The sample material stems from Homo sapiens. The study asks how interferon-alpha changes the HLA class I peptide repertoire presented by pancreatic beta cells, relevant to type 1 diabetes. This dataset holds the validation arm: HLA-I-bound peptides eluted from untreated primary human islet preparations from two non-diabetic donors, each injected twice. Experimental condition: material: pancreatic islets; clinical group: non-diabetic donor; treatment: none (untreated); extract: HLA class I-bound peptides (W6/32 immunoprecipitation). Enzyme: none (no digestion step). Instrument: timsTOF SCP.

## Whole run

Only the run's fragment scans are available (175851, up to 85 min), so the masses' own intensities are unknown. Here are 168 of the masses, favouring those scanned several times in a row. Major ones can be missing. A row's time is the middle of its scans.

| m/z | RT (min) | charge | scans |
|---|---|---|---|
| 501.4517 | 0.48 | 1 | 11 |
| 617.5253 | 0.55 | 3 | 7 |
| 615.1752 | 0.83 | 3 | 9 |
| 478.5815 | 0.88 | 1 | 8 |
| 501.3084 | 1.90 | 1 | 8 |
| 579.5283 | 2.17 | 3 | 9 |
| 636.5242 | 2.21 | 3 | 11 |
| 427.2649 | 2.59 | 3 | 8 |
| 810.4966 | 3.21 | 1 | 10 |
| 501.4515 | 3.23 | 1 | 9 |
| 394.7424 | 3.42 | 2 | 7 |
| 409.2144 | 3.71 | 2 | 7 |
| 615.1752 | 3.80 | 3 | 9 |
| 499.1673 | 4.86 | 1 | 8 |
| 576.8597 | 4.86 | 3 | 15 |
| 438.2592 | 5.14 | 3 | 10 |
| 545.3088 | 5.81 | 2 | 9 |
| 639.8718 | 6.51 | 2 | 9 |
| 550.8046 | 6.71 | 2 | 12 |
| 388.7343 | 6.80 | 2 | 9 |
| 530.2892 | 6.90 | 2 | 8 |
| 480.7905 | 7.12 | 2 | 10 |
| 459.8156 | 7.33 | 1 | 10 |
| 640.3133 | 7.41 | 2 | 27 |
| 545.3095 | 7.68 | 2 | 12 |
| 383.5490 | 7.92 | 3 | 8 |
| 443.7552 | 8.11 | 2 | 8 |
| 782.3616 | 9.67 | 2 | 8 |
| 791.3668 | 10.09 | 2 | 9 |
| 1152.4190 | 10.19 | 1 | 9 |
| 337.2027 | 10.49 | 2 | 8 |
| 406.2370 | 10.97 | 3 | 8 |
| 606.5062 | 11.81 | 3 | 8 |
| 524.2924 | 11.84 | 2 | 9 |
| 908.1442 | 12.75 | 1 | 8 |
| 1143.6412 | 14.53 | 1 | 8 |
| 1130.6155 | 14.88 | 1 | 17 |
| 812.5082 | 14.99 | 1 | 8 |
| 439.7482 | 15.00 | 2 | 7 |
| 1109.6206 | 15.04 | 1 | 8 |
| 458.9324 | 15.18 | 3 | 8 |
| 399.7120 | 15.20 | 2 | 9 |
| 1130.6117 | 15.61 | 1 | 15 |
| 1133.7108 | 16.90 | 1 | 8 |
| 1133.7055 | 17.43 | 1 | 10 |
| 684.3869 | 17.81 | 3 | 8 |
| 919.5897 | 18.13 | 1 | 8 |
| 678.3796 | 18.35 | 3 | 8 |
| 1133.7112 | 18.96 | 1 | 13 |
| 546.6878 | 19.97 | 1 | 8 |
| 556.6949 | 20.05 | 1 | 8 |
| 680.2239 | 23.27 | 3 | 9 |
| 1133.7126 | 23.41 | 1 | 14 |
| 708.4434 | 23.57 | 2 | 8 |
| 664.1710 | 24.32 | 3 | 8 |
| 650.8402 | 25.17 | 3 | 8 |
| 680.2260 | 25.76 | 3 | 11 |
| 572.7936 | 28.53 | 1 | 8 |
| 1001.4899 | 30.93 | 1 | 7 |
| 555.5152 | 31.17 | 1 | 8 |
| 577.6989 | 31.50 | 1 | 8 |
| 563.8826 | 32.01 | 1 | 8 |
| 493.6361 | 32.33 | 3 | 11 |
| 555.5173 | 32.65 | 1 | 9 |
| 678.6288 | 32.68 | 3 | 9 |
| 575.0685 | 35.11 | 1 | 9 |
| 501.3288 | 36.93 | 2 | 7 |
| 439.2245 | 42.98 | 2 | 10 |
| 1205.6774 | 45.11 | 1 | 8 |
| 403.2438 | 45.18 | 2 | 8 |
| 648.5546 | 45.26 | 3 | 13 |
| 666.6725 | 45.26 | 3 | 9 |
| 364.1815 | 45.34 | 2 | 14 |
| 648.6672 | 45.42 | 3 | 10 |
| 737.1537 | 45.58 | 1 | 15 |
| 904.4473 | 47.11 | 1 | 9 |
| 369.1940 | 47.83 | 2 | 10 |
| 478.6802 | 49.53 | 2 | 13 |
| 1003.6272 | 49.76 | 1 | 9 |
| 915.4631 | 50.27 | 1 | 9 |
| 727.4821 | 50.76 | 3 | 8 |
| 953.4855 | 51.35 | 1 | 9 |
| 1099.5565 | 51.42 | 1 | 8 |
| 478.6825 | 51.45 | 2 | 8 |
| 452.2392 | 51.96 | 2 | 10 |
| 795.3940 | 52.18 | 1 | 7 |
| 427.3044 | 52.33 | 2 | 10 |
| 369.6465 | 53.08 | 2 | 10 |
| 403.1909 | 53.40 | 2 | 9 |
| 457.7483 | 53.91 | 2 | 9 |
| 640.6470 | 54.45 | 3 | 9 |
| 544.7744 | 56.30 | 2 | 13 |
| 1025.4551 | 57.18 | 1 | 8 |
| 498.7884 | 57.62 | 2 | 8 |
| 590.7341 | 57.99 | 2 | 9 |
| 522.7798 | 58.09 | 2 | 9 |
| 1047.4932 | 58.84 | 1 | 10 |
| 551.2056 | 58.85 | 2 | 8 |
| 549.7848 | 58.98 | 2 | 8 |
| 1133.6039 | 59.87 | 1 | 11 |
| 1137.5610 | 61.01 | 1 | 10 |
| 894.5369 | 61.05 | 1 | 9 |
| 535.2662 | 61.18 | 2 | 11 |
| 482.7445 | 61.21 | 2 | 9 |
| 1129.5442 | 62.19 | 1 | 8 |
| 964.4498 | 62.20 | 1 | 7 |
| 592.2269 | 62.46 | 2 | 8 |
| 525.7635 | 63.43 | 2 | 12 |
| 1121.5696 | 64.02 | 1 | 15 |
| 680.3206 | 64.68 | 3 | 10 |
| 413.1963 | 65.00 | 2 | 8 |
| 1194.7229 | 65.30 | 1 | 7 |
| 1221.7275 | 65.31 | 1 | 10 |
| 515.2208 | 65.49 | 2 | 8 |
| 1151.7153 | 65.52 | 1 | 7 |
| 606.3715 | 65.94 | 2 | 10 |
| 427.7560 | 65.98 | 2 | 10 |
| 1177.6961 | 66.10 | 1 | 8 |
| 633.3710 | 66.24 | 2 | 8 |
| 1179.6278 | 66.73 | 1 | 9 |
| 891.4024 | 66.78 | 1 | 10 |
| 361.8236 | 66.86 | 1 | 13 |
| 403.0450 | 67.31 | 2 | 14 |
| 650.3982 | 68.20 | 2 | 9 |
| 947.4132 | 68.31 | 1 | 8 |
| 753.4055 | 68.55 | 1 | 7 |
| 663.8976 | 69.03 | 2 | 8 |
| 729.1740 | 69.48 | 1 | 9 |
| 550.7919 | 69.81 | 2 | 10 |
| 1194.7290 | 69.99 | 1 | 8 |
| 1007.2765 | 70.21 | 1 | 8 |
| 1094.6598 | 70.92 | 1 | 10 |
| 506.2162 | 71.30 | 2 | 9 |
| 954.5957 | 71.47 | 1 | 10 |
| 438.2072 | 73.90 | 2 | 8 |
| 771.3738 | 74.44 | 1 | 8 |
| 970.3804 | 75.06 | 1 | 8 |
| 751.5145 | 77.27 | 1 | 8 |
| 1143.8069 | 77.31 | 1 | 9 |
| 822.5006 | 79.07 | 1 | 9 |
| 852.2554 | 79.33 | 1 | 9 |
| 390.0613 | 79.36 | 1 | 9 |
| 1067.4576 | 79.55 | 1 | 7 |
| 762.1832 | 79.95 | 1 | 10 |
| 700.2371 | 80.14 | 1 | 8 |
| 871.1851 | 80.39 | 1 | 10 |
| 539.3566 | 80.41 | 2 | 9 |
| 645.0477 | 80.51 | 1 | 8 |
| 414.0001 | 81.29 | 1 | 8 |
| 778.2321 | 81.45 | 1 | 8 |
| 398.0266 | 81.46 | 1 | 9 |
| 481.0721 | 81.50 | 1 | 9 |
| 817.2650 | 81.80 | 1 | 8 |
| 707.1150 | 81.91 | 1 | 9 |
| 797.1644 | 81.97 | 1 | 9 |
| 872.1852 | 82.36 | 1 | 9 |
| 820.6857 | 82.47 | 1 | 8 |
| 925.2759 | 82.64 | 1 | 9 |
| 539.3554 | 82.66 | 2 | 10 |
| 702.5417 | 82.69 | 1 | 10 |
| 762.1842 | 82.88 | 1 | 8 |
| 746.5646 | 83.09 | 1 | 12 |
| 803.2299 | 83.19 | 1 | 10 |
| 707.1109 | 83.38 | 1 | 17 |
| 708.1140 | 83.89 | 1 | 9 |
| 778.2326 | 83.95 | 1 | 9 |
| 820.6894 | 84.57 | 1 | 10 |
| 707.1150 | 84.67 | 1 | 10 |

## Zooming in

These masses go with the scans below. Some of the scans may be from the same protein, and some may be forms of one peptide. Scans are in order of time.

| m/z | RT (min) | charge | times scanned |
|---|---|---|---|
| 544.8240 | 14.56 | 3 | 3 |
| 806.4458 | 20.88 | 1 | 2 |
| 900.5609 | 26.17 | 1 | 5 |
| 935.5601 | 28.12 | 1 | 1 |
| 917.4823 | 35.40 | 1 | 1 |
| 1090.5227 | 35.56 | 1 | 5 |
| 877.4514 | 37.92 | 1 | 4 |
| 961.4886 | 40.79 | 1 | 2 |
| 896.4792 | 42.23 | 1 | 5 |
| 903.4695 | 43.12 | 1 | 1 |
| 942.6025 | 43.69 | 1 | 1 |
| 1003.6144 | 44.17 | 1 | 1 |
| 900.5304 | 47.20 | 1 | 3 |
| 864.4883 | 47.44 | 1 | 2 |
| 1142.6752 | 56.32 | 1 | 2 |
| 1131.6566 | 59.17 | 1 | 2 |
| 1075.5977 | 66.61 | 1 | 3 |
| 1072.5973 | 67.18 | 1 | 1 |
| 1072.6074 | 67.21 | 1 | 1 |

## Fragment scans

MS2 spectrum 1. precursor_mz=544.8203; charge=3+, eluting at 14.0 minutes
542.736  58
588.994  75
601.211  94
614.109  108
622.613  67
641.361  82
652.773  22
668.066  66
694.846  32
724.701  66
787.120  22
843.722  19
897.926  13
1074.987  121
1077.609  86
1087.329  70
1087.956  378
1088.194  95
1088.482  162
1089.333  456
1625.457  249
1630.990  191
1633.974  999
Ranked matches: unassigned

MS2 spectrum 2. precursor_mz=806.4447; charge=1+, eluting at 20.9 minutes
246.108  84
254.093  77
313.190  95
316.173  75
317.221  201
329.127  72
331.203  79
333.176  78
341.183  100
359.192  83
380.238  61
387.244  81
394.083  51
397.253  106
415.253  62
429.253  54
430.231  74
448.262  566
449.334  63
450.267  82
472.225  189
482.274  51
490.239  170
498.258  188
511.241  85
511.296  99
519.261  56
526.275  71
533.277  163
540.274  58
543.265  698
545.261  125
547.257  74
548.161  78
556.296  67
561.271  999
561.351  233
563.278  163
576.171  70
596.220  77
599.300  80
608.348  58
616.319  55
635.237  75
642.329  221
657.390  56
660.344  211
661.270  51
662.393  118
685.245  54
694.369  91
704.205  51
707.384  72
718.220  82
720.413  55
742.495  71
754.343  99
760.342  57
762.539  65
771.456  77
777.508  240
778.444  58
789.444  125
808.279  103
Ranked matches:
- SGTIMAVK - very strong, 99%
Assignments: 246.11: b(3), 316.17: int IMA, 317.22: y(3), 331.20: a(4), 341.18: b(4)-H2O, 359.19: b(4), 448.26: y(4), 472.23: b(5)-H2O, 490.24: b(5), 533.28: a(6), 543.27: b(6)-H2O, 561.27: b(6), 561.35: y(5), 642.33: b(7)-H2O, 660.34: b(7), 662.39: y(6), 789.44: prec-NH3

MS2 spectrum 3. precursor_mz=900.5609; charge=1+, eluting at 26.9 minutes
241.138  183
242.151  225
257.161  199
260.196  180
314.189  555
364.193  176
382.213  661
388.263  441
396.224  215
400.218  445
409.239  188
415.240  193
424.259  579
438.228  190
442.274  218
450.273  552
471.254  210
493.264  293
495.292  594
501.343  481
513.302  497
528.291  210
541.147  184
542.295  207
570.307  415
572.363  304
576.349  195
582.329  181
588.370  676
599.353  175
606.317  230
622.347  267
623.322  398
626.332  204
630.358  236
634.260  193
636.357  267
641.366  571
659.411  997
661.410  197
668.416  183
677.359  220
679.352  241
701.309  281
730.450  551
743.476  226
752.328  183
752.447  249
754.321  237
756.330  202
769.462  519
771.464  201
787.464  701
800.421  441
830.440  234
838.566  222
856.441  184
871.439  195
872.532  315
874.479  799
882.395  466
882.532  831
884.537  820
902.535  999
Ranked matches:
- AVAASIQKI - very strong, 99%
Assignments: 242.15: b(3), 260.20: y(2), 382.21: b(5)-H2O, 388.26: y(3), 400.22: b(5), 495.29: b(6)-H2O, 501.34: y(4), 513.30: b(6), 588.37: y(5), 641.37: b(7), 659.41: y(6), 730.45: y(7), 769.46: b(8), 882.53: prec-H2O

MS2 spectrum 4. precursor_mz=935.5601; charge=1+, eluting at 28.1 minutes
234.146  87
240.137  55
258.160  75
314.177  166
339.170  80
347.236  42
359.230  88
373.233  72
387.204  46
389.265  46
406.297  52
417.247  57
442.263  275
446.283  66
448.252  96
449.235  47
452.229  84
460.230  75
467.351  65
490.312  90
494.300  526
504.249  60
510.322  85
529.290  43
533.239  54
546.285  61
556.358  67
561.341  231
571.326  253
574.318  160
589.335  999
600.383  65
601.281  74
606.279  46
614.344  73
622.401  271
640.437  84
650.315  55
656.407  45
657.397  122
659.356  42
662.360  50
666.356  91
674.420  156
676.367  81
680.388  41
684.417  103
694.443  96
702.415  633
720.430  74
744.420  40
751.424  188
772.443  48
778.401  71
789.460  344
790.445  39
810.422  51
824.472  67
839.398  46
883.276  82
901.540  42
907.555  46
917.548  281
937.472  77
Ranked matches:
- LAEKFLSK - very strong, 99%
Assignments: 234.15: y(2), 314.18: b(3), 347.24: y(3), 442.26: b(4), 494.30: y(4), 561.34: a(5), 571.33: b(5)-H2O, 589.34: b(5), 622.40: y(5), 674.42: a(6), 684.42: b(6)-H2O, 702.42: b(6), 751.42: y(6), 772.44: b(7)-NH3, 789.46: b(7), 917.55: prec-H2O

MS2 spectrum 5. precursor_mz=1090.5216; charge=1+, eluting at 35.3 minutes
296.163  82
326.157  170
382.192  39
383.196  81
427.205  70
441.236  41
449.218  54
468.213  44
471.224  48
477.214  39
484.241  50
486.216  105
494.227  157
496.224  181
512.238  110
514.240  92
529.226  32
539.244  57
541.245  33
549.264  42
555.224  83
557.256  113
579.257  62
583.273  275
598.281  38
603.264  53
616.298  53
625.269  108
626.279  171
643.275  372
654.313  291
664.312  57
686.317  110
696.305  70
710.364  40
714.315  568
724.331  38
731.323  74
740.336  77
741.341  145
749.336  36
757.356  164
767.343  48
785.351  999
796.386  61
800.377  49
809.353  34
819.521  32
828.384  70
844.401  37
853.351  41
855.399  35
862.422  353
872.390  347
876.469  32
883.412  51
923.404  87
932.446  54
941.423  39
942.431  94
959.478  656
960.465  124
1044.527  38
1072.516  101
Ranked matches:
- MPPTSEAASSL - very strong, 99%
Assignments: 296.16: int PPT, 326.16: b(3), 383.20: int PPTS, 427.21: b(4), 486.22: int PTSEA, 496.22: b(5)-H2O, 512.24: int PPTSE, 514.24: b(5), 557.26: int PTSEAA, 583.27: int PPTSEA, 625.27: b(6)-H2O, 643.28: b(6), 664.31: y(7), 686.32: a(7), 696.31: b(7)-H2O, 714.32: b(7), 757.36: a(8), 767.34: b(8)-H2O, 785.35: b(8), 844.40: y(9)-H2O, 862.42: y(9), 872.39: b(9), 941.42: b(10)-H2O, 959.48: y(10), 960.47: y(10) M+1, 1072.52: prec-H2O

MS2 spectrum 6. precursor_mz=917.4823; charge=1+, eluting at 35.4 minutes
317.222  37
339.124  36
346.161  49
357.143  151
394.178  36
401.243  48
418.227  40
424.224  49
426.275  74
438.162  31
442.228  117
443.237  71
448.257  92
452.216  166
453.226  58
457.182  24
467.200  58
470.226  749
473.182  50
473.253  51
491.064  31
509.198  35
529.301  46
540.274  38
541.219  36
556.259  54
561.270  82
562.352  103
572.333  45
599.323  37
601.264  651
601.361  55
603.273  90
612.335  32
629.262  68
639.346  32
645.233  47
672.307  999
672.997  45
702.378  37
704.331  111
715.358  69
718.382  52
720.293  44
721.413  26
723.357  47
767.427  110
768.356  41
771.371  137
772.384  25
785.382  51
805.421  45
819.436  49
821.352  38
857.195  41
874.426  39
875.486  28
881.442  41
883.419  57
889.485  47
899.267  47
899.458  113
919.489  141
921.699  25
Relative to scan 2, the neutral mass is about 111.04 Da heavier. Recurring here: scan 2's y(3) and y(4). Shifted by that mass: that scan's b(3) to 357.14 (b(4) here), b(4) to 470.23 (b(5) here), b(5) to 601.26 (b(6) here), b(6) to 672.31 (b(7) here), b(7) to 771.37 (b(8) here).
Ranked matches:
- [Gln->pyro-Glu]-QSGTIMAVK - very strong, 99%
Assignments: 317.22: y(3), 339.12: b(4)-H2O, 357.14: b(4), 442.23: a(5), 443.24: a(5) M+1, 448.26: y(4), 452.22: b(5)-H2O, 453.23: b(5)-H2O M+1, 470.23: b(5), 601.26: b(6), 672.31: b(7), 702.38: y(7)-NH3, 771.37: b(8), 772.38: b(8) M+1, 899.46: prec-H2O

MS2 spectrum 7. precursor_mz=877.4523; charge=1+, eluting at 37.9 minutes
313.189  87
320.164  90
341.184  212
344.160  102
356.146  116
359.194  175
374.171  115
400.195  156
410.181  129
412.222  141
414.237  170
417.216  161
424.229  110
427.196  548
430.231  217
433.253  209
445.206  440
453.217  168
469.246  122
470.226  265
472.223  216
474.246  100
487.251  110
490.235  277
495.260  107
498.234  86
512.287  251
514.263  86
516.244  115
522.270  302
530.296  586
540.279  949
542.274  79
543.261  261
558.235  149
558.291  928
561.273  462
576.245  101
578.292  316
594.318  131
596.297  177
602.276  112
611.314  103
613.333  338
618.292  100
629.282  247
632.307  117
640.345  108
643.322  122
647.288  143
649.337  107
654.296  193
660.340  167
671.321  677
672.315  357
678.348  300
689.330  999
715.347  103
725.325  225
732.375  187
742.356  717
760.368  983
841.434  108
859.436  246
Ranked matches:
- AQSGTIMAV - very strong, 99%
Assignments: 320.16: y(3), 344.16: b(4), 359.19: int SGTI, 374.17: int QSGT, 417.22: a(5), 427.20: b(5)-H2O, 433.25: y(4), 445.21: b(5), 530.30: a(6), 540.28: b(6)-H2O, 558.29: b(6), 660.34: y(7)-H2O, 671.32: b(7)-H2O, 672.32: b(7)-NH3, 678.35: y(7), 689.33: b(7), 732.38: a(8), 742.36: b(8)-H2O, 760.37: b(8), 859.44: prec-H2O

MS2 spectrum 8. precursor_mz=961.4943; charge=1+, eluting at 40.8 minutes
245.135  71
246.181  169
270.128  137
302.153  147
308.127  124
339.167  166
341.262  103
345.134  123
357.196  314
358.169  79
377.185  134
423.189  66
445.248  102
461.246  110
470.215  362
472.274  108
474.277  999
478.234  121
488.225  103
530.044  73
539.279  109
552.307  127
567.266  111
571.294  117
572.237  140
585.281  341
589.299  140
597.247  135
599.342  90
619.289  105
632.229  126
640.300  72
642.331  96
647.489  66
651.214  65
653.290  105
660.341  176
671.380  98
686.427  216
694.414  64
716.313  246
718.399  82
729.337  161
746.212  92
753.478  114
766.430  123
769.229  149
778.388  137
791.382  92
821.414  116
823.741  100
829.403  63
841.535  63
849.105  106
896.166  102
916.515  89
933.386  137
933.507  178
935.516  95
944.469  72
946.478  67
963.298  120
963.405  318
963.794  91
Ranked matches:
- GLMADPMKV - very strong, 99%
Assignments: 246.18: y(2), 302.15: b(3), 357.20: int PMK, 470.22: b(5)-H2O, 474.28: y(4), 488.23: b(5), 567.27: b(6)-H2O, 571.29: y(5)-H2O, 585.28: b(6), 589.30: y(5), 642.33: y(6)-H2O, 660.34: y(6), 716.31: b(7), 791.38: y(7), 944.47: prec-NH3

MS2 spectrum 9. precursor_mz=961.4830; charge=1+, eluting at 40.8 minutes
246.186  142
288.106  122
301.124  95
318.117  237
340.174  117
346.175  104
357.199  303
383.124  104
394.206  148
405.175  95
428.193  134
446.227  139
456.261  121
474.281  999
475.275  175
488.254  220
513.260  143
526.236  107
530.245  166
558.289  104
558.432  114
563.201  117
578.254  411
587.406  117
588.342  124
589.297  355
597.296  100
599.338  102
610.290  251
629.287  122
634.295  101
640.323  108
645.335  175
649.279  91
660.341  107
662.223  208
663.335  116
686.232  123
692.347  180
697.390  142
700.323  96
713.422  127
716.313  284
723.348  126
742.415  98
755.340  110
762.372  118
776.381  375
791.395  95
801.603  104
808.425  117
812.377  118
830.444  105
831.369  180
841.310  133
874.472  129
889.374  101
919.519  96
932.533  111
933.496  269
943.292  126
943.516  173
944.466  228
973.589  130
The same precursor as scan 8 and at about the same time. The peaks in common include that scan's b(7), y(2), y(4), y(5), y(6) and y(7).
Ranked matches:
- GLMADPMKV - very strong, 99%
Assignments: 246.19: y(2), 318.12: int MAD, 357.20: int PMK, 456.26: y(4)-H2O, 474.28: y(4), 589.30: y(5), 660.34: y(6), 716.31: b(7), 791.40: y(7), 943.52: prec-H2O, 944.47: prec-NH3

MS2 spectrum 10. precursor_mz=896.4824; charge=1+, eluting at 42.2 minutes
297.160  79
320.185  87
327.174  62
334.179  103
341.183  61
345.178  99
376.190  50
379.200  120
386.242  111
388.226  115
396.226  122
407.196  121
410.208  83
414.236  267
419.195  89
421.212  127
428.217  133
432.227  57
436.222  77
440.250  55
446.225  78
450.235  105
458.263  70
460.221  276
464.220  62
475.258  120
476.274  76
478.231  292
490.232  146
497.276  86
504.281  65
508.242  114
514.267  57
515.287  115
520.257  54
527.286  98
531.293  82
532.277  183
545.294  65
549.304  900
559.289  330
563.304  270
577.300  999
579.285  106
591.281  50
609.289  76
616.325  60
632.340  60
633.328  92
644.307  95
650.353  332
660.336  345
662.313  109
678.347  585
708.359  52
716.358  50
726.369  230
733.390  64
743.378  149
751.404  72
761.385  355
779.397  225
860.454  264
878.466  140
Ranked matches:
- GLYSGVTTV - very strong, 99%
Assignments: 320.19: y(3), 334.18: b(3), 345.18: int SGVT, 407.20: int YSGV, 421.21: b(4), 450.24: a(5), 458.26: y(5)-H2O, 460.22: b(5)-H2O, 476.27: y(5), 478.23: b(5), 545.29: y(6)-H2O, 549.30: a(6), 559.29: b(6)-H2O, 563.30: y(6), 577.30: b(6), 650.35: a(7), 660.34: b(7)-H2O, 678.35: b(7), 708.36: y(7)-H2O, 726.37: y(7), 751.40: a(8), 761.39: b(8)-H2O, 779.40: b(8), 878.47: prec-H2O

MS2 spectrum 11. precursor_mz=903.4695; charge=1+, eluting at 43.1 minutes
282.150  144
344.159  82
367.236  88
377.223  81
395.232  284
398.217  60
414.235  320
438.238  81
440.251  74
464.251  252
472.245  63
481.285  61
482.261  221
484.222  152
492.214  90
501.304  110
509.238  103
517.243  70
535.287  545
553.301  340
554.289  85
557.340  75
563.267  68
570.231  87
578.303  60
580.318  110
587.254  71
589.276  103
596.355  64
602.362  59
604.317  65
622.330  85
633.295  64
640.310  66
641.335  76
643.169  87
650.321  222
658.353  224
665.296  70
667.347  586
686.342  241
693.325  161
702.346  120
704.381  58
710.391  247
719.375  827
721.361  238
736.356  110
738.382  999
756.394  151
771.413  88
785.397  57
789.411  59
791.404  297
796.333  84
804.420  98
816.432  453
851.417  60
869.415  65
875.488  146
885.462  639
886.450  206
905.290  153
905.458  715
Ranked matches:
- SPPLSANAF - very strong, 99%
Assignments: 282.15: b(3), 344.16: int SANA, 367.24: a(4), 377.22: b(4)-H2O, 395.23: b(4), 464.25: b(5)-H2O, 482.26: b(5), 492.21: y(5)-NH3, 509.24: y(5), 535.29: b(6)-H2O, 553.30: b(6), 554.29: int PLSANA, 580.32: int PPLSAN, 604.32: y(6)-H2O, 622.33: y(6), 650.32: b(7)-NH3, 667.35: b(7), 702.35: y(7)-NH3, 710.39: a(8), 719.38: y(7), 721.36: b(8)-NH3, 738.38: b(8), 816.43: y(8), 885.46: prec-H2O

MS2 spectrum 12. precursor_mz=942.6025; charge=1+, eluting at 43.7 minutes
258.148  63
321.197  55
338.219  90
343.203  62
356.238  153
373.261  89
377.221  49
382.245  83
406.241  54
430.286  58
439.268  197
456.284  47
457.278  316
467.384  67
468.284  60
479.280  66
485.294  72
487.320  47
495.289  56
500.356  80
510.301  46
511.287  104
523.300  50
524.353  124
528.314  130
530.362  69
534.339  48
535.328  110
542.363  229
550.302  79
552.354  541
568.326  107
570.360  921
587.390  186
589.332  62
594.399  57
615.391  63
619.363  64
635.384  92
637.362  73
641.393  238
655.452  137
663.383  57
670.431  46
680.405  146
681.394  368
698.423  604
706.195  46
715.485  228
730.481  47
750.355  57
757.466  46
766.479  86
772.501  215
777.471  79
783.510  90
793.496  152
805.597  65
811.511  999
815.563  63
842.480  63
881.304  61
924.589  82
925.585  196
Ranked matches:
- GLGKTIQII - very strong, 98%
Assignments: 338.22: b(4)-H2O, 343.20: int TIQ, 356.24: b(4), 373.26: y(3), 439.27: b(5)-H2O, 456.28: int TIQI, 457.28: b(5), 542.36: a(6), 552.35: b(6)-H2O, 570.36: b(6), 587.39: y(5), 670.43: a(7), 680.41: b(7)-H2O, 681.39: b(7)-NH3, 698.42: b(7), 715.49: y(6), 772.50: y(7), 783.51: a(8), 793.50: b(8)-H2O, 811.51: b(8), 924.59: prec-H2O, 925.59: prec-NH3

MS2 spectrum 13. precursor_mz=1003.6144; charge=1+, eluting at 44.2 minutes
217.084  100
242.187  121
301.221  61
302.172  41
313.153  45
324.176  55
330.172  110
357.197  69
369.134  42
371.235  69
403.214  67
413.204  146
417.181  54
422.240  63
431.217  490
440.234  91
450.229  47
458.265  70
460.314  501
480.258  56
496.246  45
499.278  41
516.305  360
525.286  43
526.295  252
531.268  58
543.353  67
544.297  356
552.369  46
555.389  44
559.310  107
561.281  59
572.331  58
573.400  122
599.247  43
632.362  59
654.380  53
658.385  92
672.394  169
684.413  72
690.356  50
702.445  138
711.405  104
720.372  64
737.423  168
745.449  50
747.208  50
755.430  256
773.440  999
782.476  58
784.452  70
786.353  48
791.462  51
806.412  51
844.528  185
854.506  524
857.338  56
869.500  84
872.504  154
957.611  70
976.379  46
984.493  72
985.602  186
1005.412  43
Ranked matches:
- TLSELKTVL - very strong, 99%
Assignments: 217.08: int SE, 242.19: int LK, 302.17: b(3), 330.17: int LSE, 371.24: int ELK, 403.21: a(4), 413.20: b(4)-H2O, 431.22: b(4), 458.27: int SELK, 460.31: y(4), 516.31: a(5), 526.30: b(5)-H2O, 544.30: b(5), 555.39: y(5)-H2O, 573.40: y(5), 654.38: b(6)-H2O, 672.39: b(6), 702.45: y(6), 745.45: a(7), 755.43: b(7)-H2O, 773.44: b(7), 854.51: b(8)-H2O, 872.50: b(8), 985.60: prec-H2O

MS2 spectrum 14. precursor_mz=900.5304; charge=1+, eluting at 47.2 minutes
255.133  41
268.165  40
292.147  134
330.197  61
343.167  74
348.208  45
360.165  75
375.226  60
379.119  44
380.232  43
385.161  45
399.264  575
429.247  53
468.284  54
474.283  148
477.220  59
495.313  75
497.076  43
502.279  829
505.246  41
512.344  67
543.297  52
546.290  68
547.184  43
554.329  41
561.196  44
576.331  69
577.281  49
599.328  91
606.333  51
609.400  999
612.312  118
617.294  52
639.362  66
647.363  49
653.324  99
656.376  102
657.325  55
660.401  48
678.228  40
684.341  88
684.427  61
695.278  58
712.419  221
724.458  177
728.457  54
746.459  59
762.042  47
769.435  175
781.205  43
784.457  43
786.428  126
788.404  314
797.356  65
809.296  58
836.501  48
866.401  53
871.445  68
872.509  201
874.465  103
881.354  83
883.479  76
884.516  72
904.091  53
Ranked matches:
- PGHPLPLGL - very strong, 99%
Assignments: 268.17: int PLG, 292.15: b(3), 348.21: int HPL, 399.26: y(4), 474.28: a(5), 502.28: b(5), 512.34: y(5), 599.33: b(6), 609.40: y(6), 684.43: a(7), 712.42: b(7), 746.46: y(7), 769.44: b(8)

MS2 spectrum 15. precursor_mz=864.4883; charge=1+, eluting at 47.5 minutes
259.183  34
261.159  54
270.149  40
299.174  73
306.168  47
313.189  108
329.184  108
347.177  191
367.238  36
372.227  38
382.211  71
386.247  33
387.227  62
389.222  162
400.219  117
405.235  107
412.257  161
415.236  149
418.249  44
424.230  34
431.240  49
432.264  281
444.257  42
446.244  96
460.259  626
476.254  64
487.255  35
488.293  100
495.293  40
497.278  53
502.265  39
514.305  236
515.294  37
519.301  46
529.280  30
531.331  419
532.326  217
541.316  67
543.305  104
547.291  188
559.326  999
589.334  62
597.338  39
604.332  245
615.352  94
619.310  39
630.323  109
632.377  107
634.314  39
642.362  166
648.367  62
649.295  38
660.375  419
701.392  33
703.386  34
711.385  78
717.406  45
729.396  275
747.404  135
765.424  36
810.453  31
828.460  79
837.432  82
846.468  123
Ranked matches:
- FLAGAVTSV - very strong, 99%
Assignments: 261.16: b(2), 299.17: int AGAV, 306.17: y(3), 313.19: int LAGA, 329.18: int GAVT, 387.23: y(4)-H2O, 389.22: b(4), 405.24: y(4), 432.26: a(5), 460.26: b(5), 515.29: y(6)-H2O, 531.33: a(6), 532.33: a(6) M+1, 541.32: b(6)-H2O, 559.33: b(6), 604.33: y(7), 632.38: a(7), 642.36: b(7)-H2O, 660.38: b(7), 717.41: y(8), 729.40: b(8)-H2O, 747.40: b(8), 846.47: prec-H2O

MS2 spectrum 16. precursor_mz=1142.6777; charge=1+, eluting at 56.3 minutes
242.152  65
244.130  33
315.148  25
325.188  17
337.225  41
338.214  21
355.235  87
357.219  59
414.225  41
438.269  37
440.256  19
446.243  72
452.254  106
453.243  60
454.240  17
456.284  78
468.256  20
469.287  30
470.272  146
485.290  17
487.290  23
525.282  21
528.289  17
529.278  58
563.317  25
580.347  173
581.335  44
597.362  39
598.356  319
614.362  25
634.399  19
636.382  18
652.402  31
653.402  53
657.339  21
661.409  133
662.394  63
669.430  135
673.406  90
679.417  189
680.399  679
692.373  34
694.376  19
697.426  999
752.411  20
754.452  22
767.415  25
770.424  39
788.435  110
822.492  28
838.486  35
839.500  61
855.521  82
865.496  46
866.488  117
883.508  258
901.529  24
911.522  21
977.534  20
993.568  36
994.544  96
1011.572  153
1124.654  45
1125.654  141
Ranked matches:
- QLIDKVWQL - very strong, 99%
Assignments: 242.15: b(2), 244.13: int DK, 315.15: int WQ, 355.24: b(3), 357.22: int IDK, 446.24: y(3), 452.25: b(4)-H2O, 453.24: b(4)-NH3, 454.24: b(4)-NH3 M+1, 456.28: int IDKV, 470.27: b(4), 528.29: y(4)-NH3, 529.28: int DKVW, 580.35: b(5)-H2O, 581.34: b(5)-NH3, 598.36: b(5), 669.43: a(6), 673.41: y(5), 679.42: b(6)-H2O, 680.40: b(6)-NH3, 697.43: b(6), 770.42: y(6)-H2O, 788.44: y(6), 855.52: a(7), 865.50: b(7)-H2O, 866.49: b(7)-NH3, 883.51: b(7), 901.53: y(7), 993.57: b(8)-H2O, 994.54: b(8)-NH3, 1011.57: b(8), 1124.65: prec-H2O, 1125.65: prec-NH3

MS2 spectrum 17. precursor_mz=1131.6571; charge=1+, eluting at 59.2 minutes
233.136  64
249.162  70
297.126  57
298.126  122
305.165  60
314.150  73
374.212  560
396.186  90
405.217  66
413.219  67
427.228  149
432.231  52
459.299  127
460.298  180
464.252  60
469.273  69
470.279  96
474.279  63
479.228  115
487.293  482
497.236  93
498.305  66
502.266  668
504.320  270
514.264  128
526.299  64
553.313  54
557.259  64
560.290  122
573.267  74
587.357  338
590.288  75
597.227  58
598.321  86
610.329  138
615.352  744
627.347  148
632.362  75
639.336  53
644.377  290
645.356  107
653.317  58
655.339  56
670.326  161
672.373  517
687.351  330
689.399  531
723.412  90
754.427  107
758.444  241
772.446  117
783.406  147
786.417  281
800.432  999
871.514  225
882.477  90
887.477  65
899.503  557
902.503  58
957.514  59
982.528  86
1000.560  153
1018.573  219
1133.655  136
Ranked matches:
- LPYLQGQVTL - very strong, 99%
Assignments: 314.15: int QGQ, 374.21: b(3), 405.22: int YLQ, 413.22: int QGQV, 427.23: int LQGQ, 459.30: a(4), 487.29: b(4), 502.27: int PYLQ, 587.36: a(5), 598.32: b(5)-NH3, 615.35: b(5), 627.35: y(6)-H2O, 644.38: a(6), 645.36: y(6), 672.37: b(6), 687.35: int PYLQGQ, 758.44: y(7), 772.45: a(7), 783.41: b(7)-NH3, 800.43: b(7), 871.51: a(8), 882.48: b(8)-NH3, 899.50: b(8), 1000.56: b(9)

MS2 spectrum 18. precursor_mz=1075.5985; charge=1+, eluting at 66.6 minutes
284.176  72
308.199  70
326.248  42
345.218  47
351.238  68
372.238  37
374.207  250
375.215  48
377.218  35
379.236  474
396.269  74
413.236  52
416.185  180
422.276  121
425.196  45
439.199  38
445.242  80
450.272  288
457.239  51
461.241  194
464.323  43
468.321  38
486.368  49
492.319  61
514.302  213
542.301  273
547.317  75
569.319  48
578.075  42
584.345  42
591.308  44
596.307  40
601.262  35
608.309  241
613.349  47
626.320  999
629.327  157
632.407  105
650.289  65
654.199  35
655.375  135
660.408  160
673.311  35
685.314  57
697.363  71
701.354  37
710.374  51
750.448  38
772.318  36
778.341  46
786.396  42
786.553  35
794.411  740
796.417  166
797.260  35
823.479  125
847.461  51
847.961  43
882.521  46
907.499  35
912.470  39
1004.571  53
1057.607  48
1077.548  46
Ranked matches:
- APLPAPLYSF - very strong, 99%
Assignments: 308.20: int PLP, 351.24: a(4), 374.21: int PLY, 375.22: int PLY M+1, 379.24: b(4), 416.19: y(3), 422.28: a(5), 445.24: int APLY, 450.27: b(5), 461.24: int PLYS, 542.30: int PAPLY, 547.32: b(6), 608.31: y(5)-H2O, 626.32: y(5), 629.33: int PAPLYS, 632.41: a(7), 660.41: b(7), 697.36: y(6), 794.41: y(7), 823.48: b(8), 907.50: y(8), 1004.57: y(9)

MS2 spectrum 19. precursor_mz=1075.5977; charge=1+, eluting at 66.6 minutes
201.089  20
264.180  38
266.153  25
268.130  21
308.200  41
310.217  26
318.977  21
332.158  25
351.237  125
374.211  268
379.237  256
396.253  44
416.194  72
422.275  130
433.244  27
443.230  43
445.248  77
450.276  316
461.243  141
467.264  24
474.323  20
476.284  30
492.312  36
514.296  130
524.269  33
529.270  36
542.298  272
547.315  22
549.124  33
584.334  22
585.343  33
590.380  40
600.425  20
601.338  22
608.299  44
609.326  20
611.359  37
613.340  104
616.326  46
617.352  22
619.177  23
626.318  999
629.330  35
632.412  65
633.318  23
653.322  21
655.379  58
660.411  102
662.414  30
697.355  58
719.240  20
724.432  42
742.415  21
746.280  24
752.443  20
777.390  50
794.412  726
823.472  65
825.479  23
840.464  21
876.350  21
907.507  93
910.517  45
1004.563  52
The same precursor as scan 18 and at about the same time. The peaks in common include that scan's b(7), b(8), y(3), y(5), y(6), y(7), y(8) and y(9).
Ranked matches:
- APLPAPLYSF - very strong, 99%
Assignments: 266.15: int PAP, 308.20: int PLP, 351.24: a(4), 374.21: int PLY, 379.24: b(4), 416.19: y(3), 422.28: a(5), 445.25: int APLY, 450.28: b(5), 461.24: int PLYS, 476.28: int PLPAP, 529.27: y(4), 542.30: int PAPLY, 547.32: b(6), 608.30: y(5)-H2O, 626.32: y(5), 629.33: int PAPLYS, 632.41: a(7), 660.41: b(7), 697.36: y(6), 794.41: y(7), 823.47: b(8), 907.51: y(8), 910.52: b(9), 1004.56: y(9)

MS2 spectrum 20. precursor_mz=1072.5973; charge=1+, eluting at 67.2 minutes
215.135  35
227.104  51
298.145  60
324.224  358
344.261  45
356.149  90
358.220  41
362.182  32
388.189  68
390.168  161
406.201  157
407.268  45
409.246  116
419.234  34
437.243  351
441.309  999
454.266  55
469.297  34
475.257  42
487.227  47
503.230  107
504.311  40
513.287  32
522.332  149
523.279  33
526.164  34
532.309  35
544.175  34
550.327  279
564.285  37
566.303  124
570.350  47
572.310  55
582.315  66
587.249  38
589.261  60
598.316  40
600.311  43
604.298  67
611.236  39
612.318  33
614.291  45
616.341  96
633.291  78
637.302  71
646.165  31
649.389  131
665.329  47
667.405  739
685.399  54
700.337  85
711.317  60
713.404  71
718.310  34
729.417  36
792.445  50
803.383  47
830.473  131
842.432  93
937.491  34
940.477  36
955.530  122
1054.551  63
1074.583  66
Ranked matches:
- ELYPEPLLV - very strong, 99%
Assignments: 215.14: a(2), 227.10: int PE, 324.22: int PLL, 344.26: y(3), 390.17: int YPE, 406.20: b(3), 437.24: int PEPL, 441.31: y(4), 487.23: int YPEP, 550.33: int PEPLL, 570.35: y(5), 614.29: b(5)-H2O, 649.39: y(6)-H2O, 667.41: y(6), 830.47: y(7), 842.43: b(7), 937.49: b(8)-H2O, 955.53: b(8)

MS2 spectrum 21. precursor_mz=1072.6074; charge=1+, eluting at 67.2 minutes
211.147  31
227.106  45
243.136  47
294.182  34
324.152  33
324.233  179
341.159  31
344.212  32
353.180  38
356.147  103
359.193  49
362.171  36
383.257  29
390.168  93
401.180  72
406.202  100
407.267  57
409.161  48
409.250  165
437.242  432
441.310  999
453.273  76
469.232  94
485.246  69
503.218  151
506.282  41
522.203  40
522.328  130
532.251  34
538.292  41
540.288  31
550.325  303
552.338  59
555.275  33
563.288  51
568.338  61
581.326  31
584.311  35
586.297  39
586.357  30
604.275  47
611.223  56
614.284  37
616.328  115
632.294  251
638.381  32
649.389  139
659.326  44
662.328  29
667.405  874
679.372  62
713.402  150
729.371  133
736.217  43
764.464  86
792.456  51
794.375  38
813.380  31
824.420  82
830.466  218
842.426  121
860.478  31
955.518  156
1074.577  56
The same precursor as scan 20 and at about the same time. Shared peaks include scan 20's b(3), b(7), b(8), y(4), y(6) and y(7).
Ranked matches:
- ELYPEPLLV - very strong, 99%
Assignments: 211.15: int PL, 227.11: int PE, 243.14: b(2), 324.15: int PEP, 324.23: int PLL, 390.17: int YPE, 406.20: b(3), 437.24: int PEPL, 441.31: y(4), 453.27: int EPLL, 485.25: b(4)-H2O, 550.33: int PEPLL, 552.34: y(5)-H2O, 614.28: b(5)-H2O, 632.29: b(5), 649.39: y(6)-H2O, 667.41: y(6), 824.42: b(7)-H2O, 830.47: y(7), 842.43: b(7), 955.52: b(8)

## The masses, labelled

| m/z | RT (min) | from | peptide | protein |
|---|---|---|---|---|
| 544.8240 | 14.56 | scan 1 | unknown | - |
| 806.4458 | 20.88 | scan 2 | SGTIMAVK | MAP2K3 |
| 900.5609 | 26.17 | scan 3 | AVAASIQKI | IPMK |
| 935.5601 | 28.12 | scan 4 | LAEKFLSK | IPMK |
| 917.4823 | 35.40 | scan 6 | [Gln->pyro-Glu]-QSGTIMAVK | MAP2K3 |
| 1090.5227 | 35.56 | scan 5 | MPPTSEAASSL | TAPBP |
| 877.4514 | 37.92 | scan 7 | AQSGTIMAV | MAP2K3 |
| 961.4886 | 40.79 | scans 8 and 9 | GLMADPMKV | NCOR2 |
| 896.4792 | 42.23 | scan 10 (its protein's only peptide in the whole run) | GLYSGVTTV | RRM1 (rests on one peptide) |
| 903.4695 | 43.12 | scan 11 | SPPLSANAF | NCOR2 |
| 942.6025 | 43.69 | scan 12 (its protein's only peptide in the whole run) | GLGKTIQII | ERCC6 (rests on one peptide) |
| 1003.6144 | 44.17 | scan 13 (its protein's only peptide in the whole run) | TLSELKTVL | ATP5PO (rests on one peptide) |
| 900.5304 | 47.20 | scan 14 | PGHPLPLGL | NCOR2 |
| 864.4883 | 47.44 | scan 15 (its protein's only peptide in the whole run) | FLAGAVTSV | YDJC (rests on one peptide) |
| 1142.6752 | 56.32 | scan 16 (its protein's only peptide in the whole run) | QLIDKVWQL | SEC14L1 (rests on one peptide) |
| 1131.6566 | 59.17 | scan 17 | LPYLQGQVTL | TAPBP |
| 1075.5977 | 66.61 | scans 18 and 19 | APLPAPLYSF | NCOR2 |
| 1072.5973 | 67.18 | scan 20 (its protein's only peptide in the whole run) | ELYPEPLLV | HYCC1 (rests on one peptide) |
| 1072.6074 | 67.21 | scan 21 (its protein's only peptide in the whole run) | ELYPEPLLV | HYCC1 (rests on one peptide) |

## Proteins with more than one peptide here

- Scans 2, 6 and 7: 3 peptides of Dual specificity mitogen-activated protein kinase kinase 3 (MAP2K3, P46734). These scans cover residues 84-93 of its 347 residues.
- Scans 3 and 4: 2 peptides of Inositol polyphosphate multikinase (IPMK, Q8NFU5). These scans cover residues 225-233 and 273-280 of its 416 residues.
- Scans 5 and 17: 2 peptides of Tapasin (TAPBP, O15533). These scans cover residues 185-195 and 275-284 of its 448 residues.
- Scans 8, 9, 11, 14, 18 and 19: 4 peptides of Nuclear receptor corepressor 2 (NCOR2, Q9Y618). These scans cover residues 414-422, 1080-1088, 2154-2163 and 2357-2365 of its 2514 residues.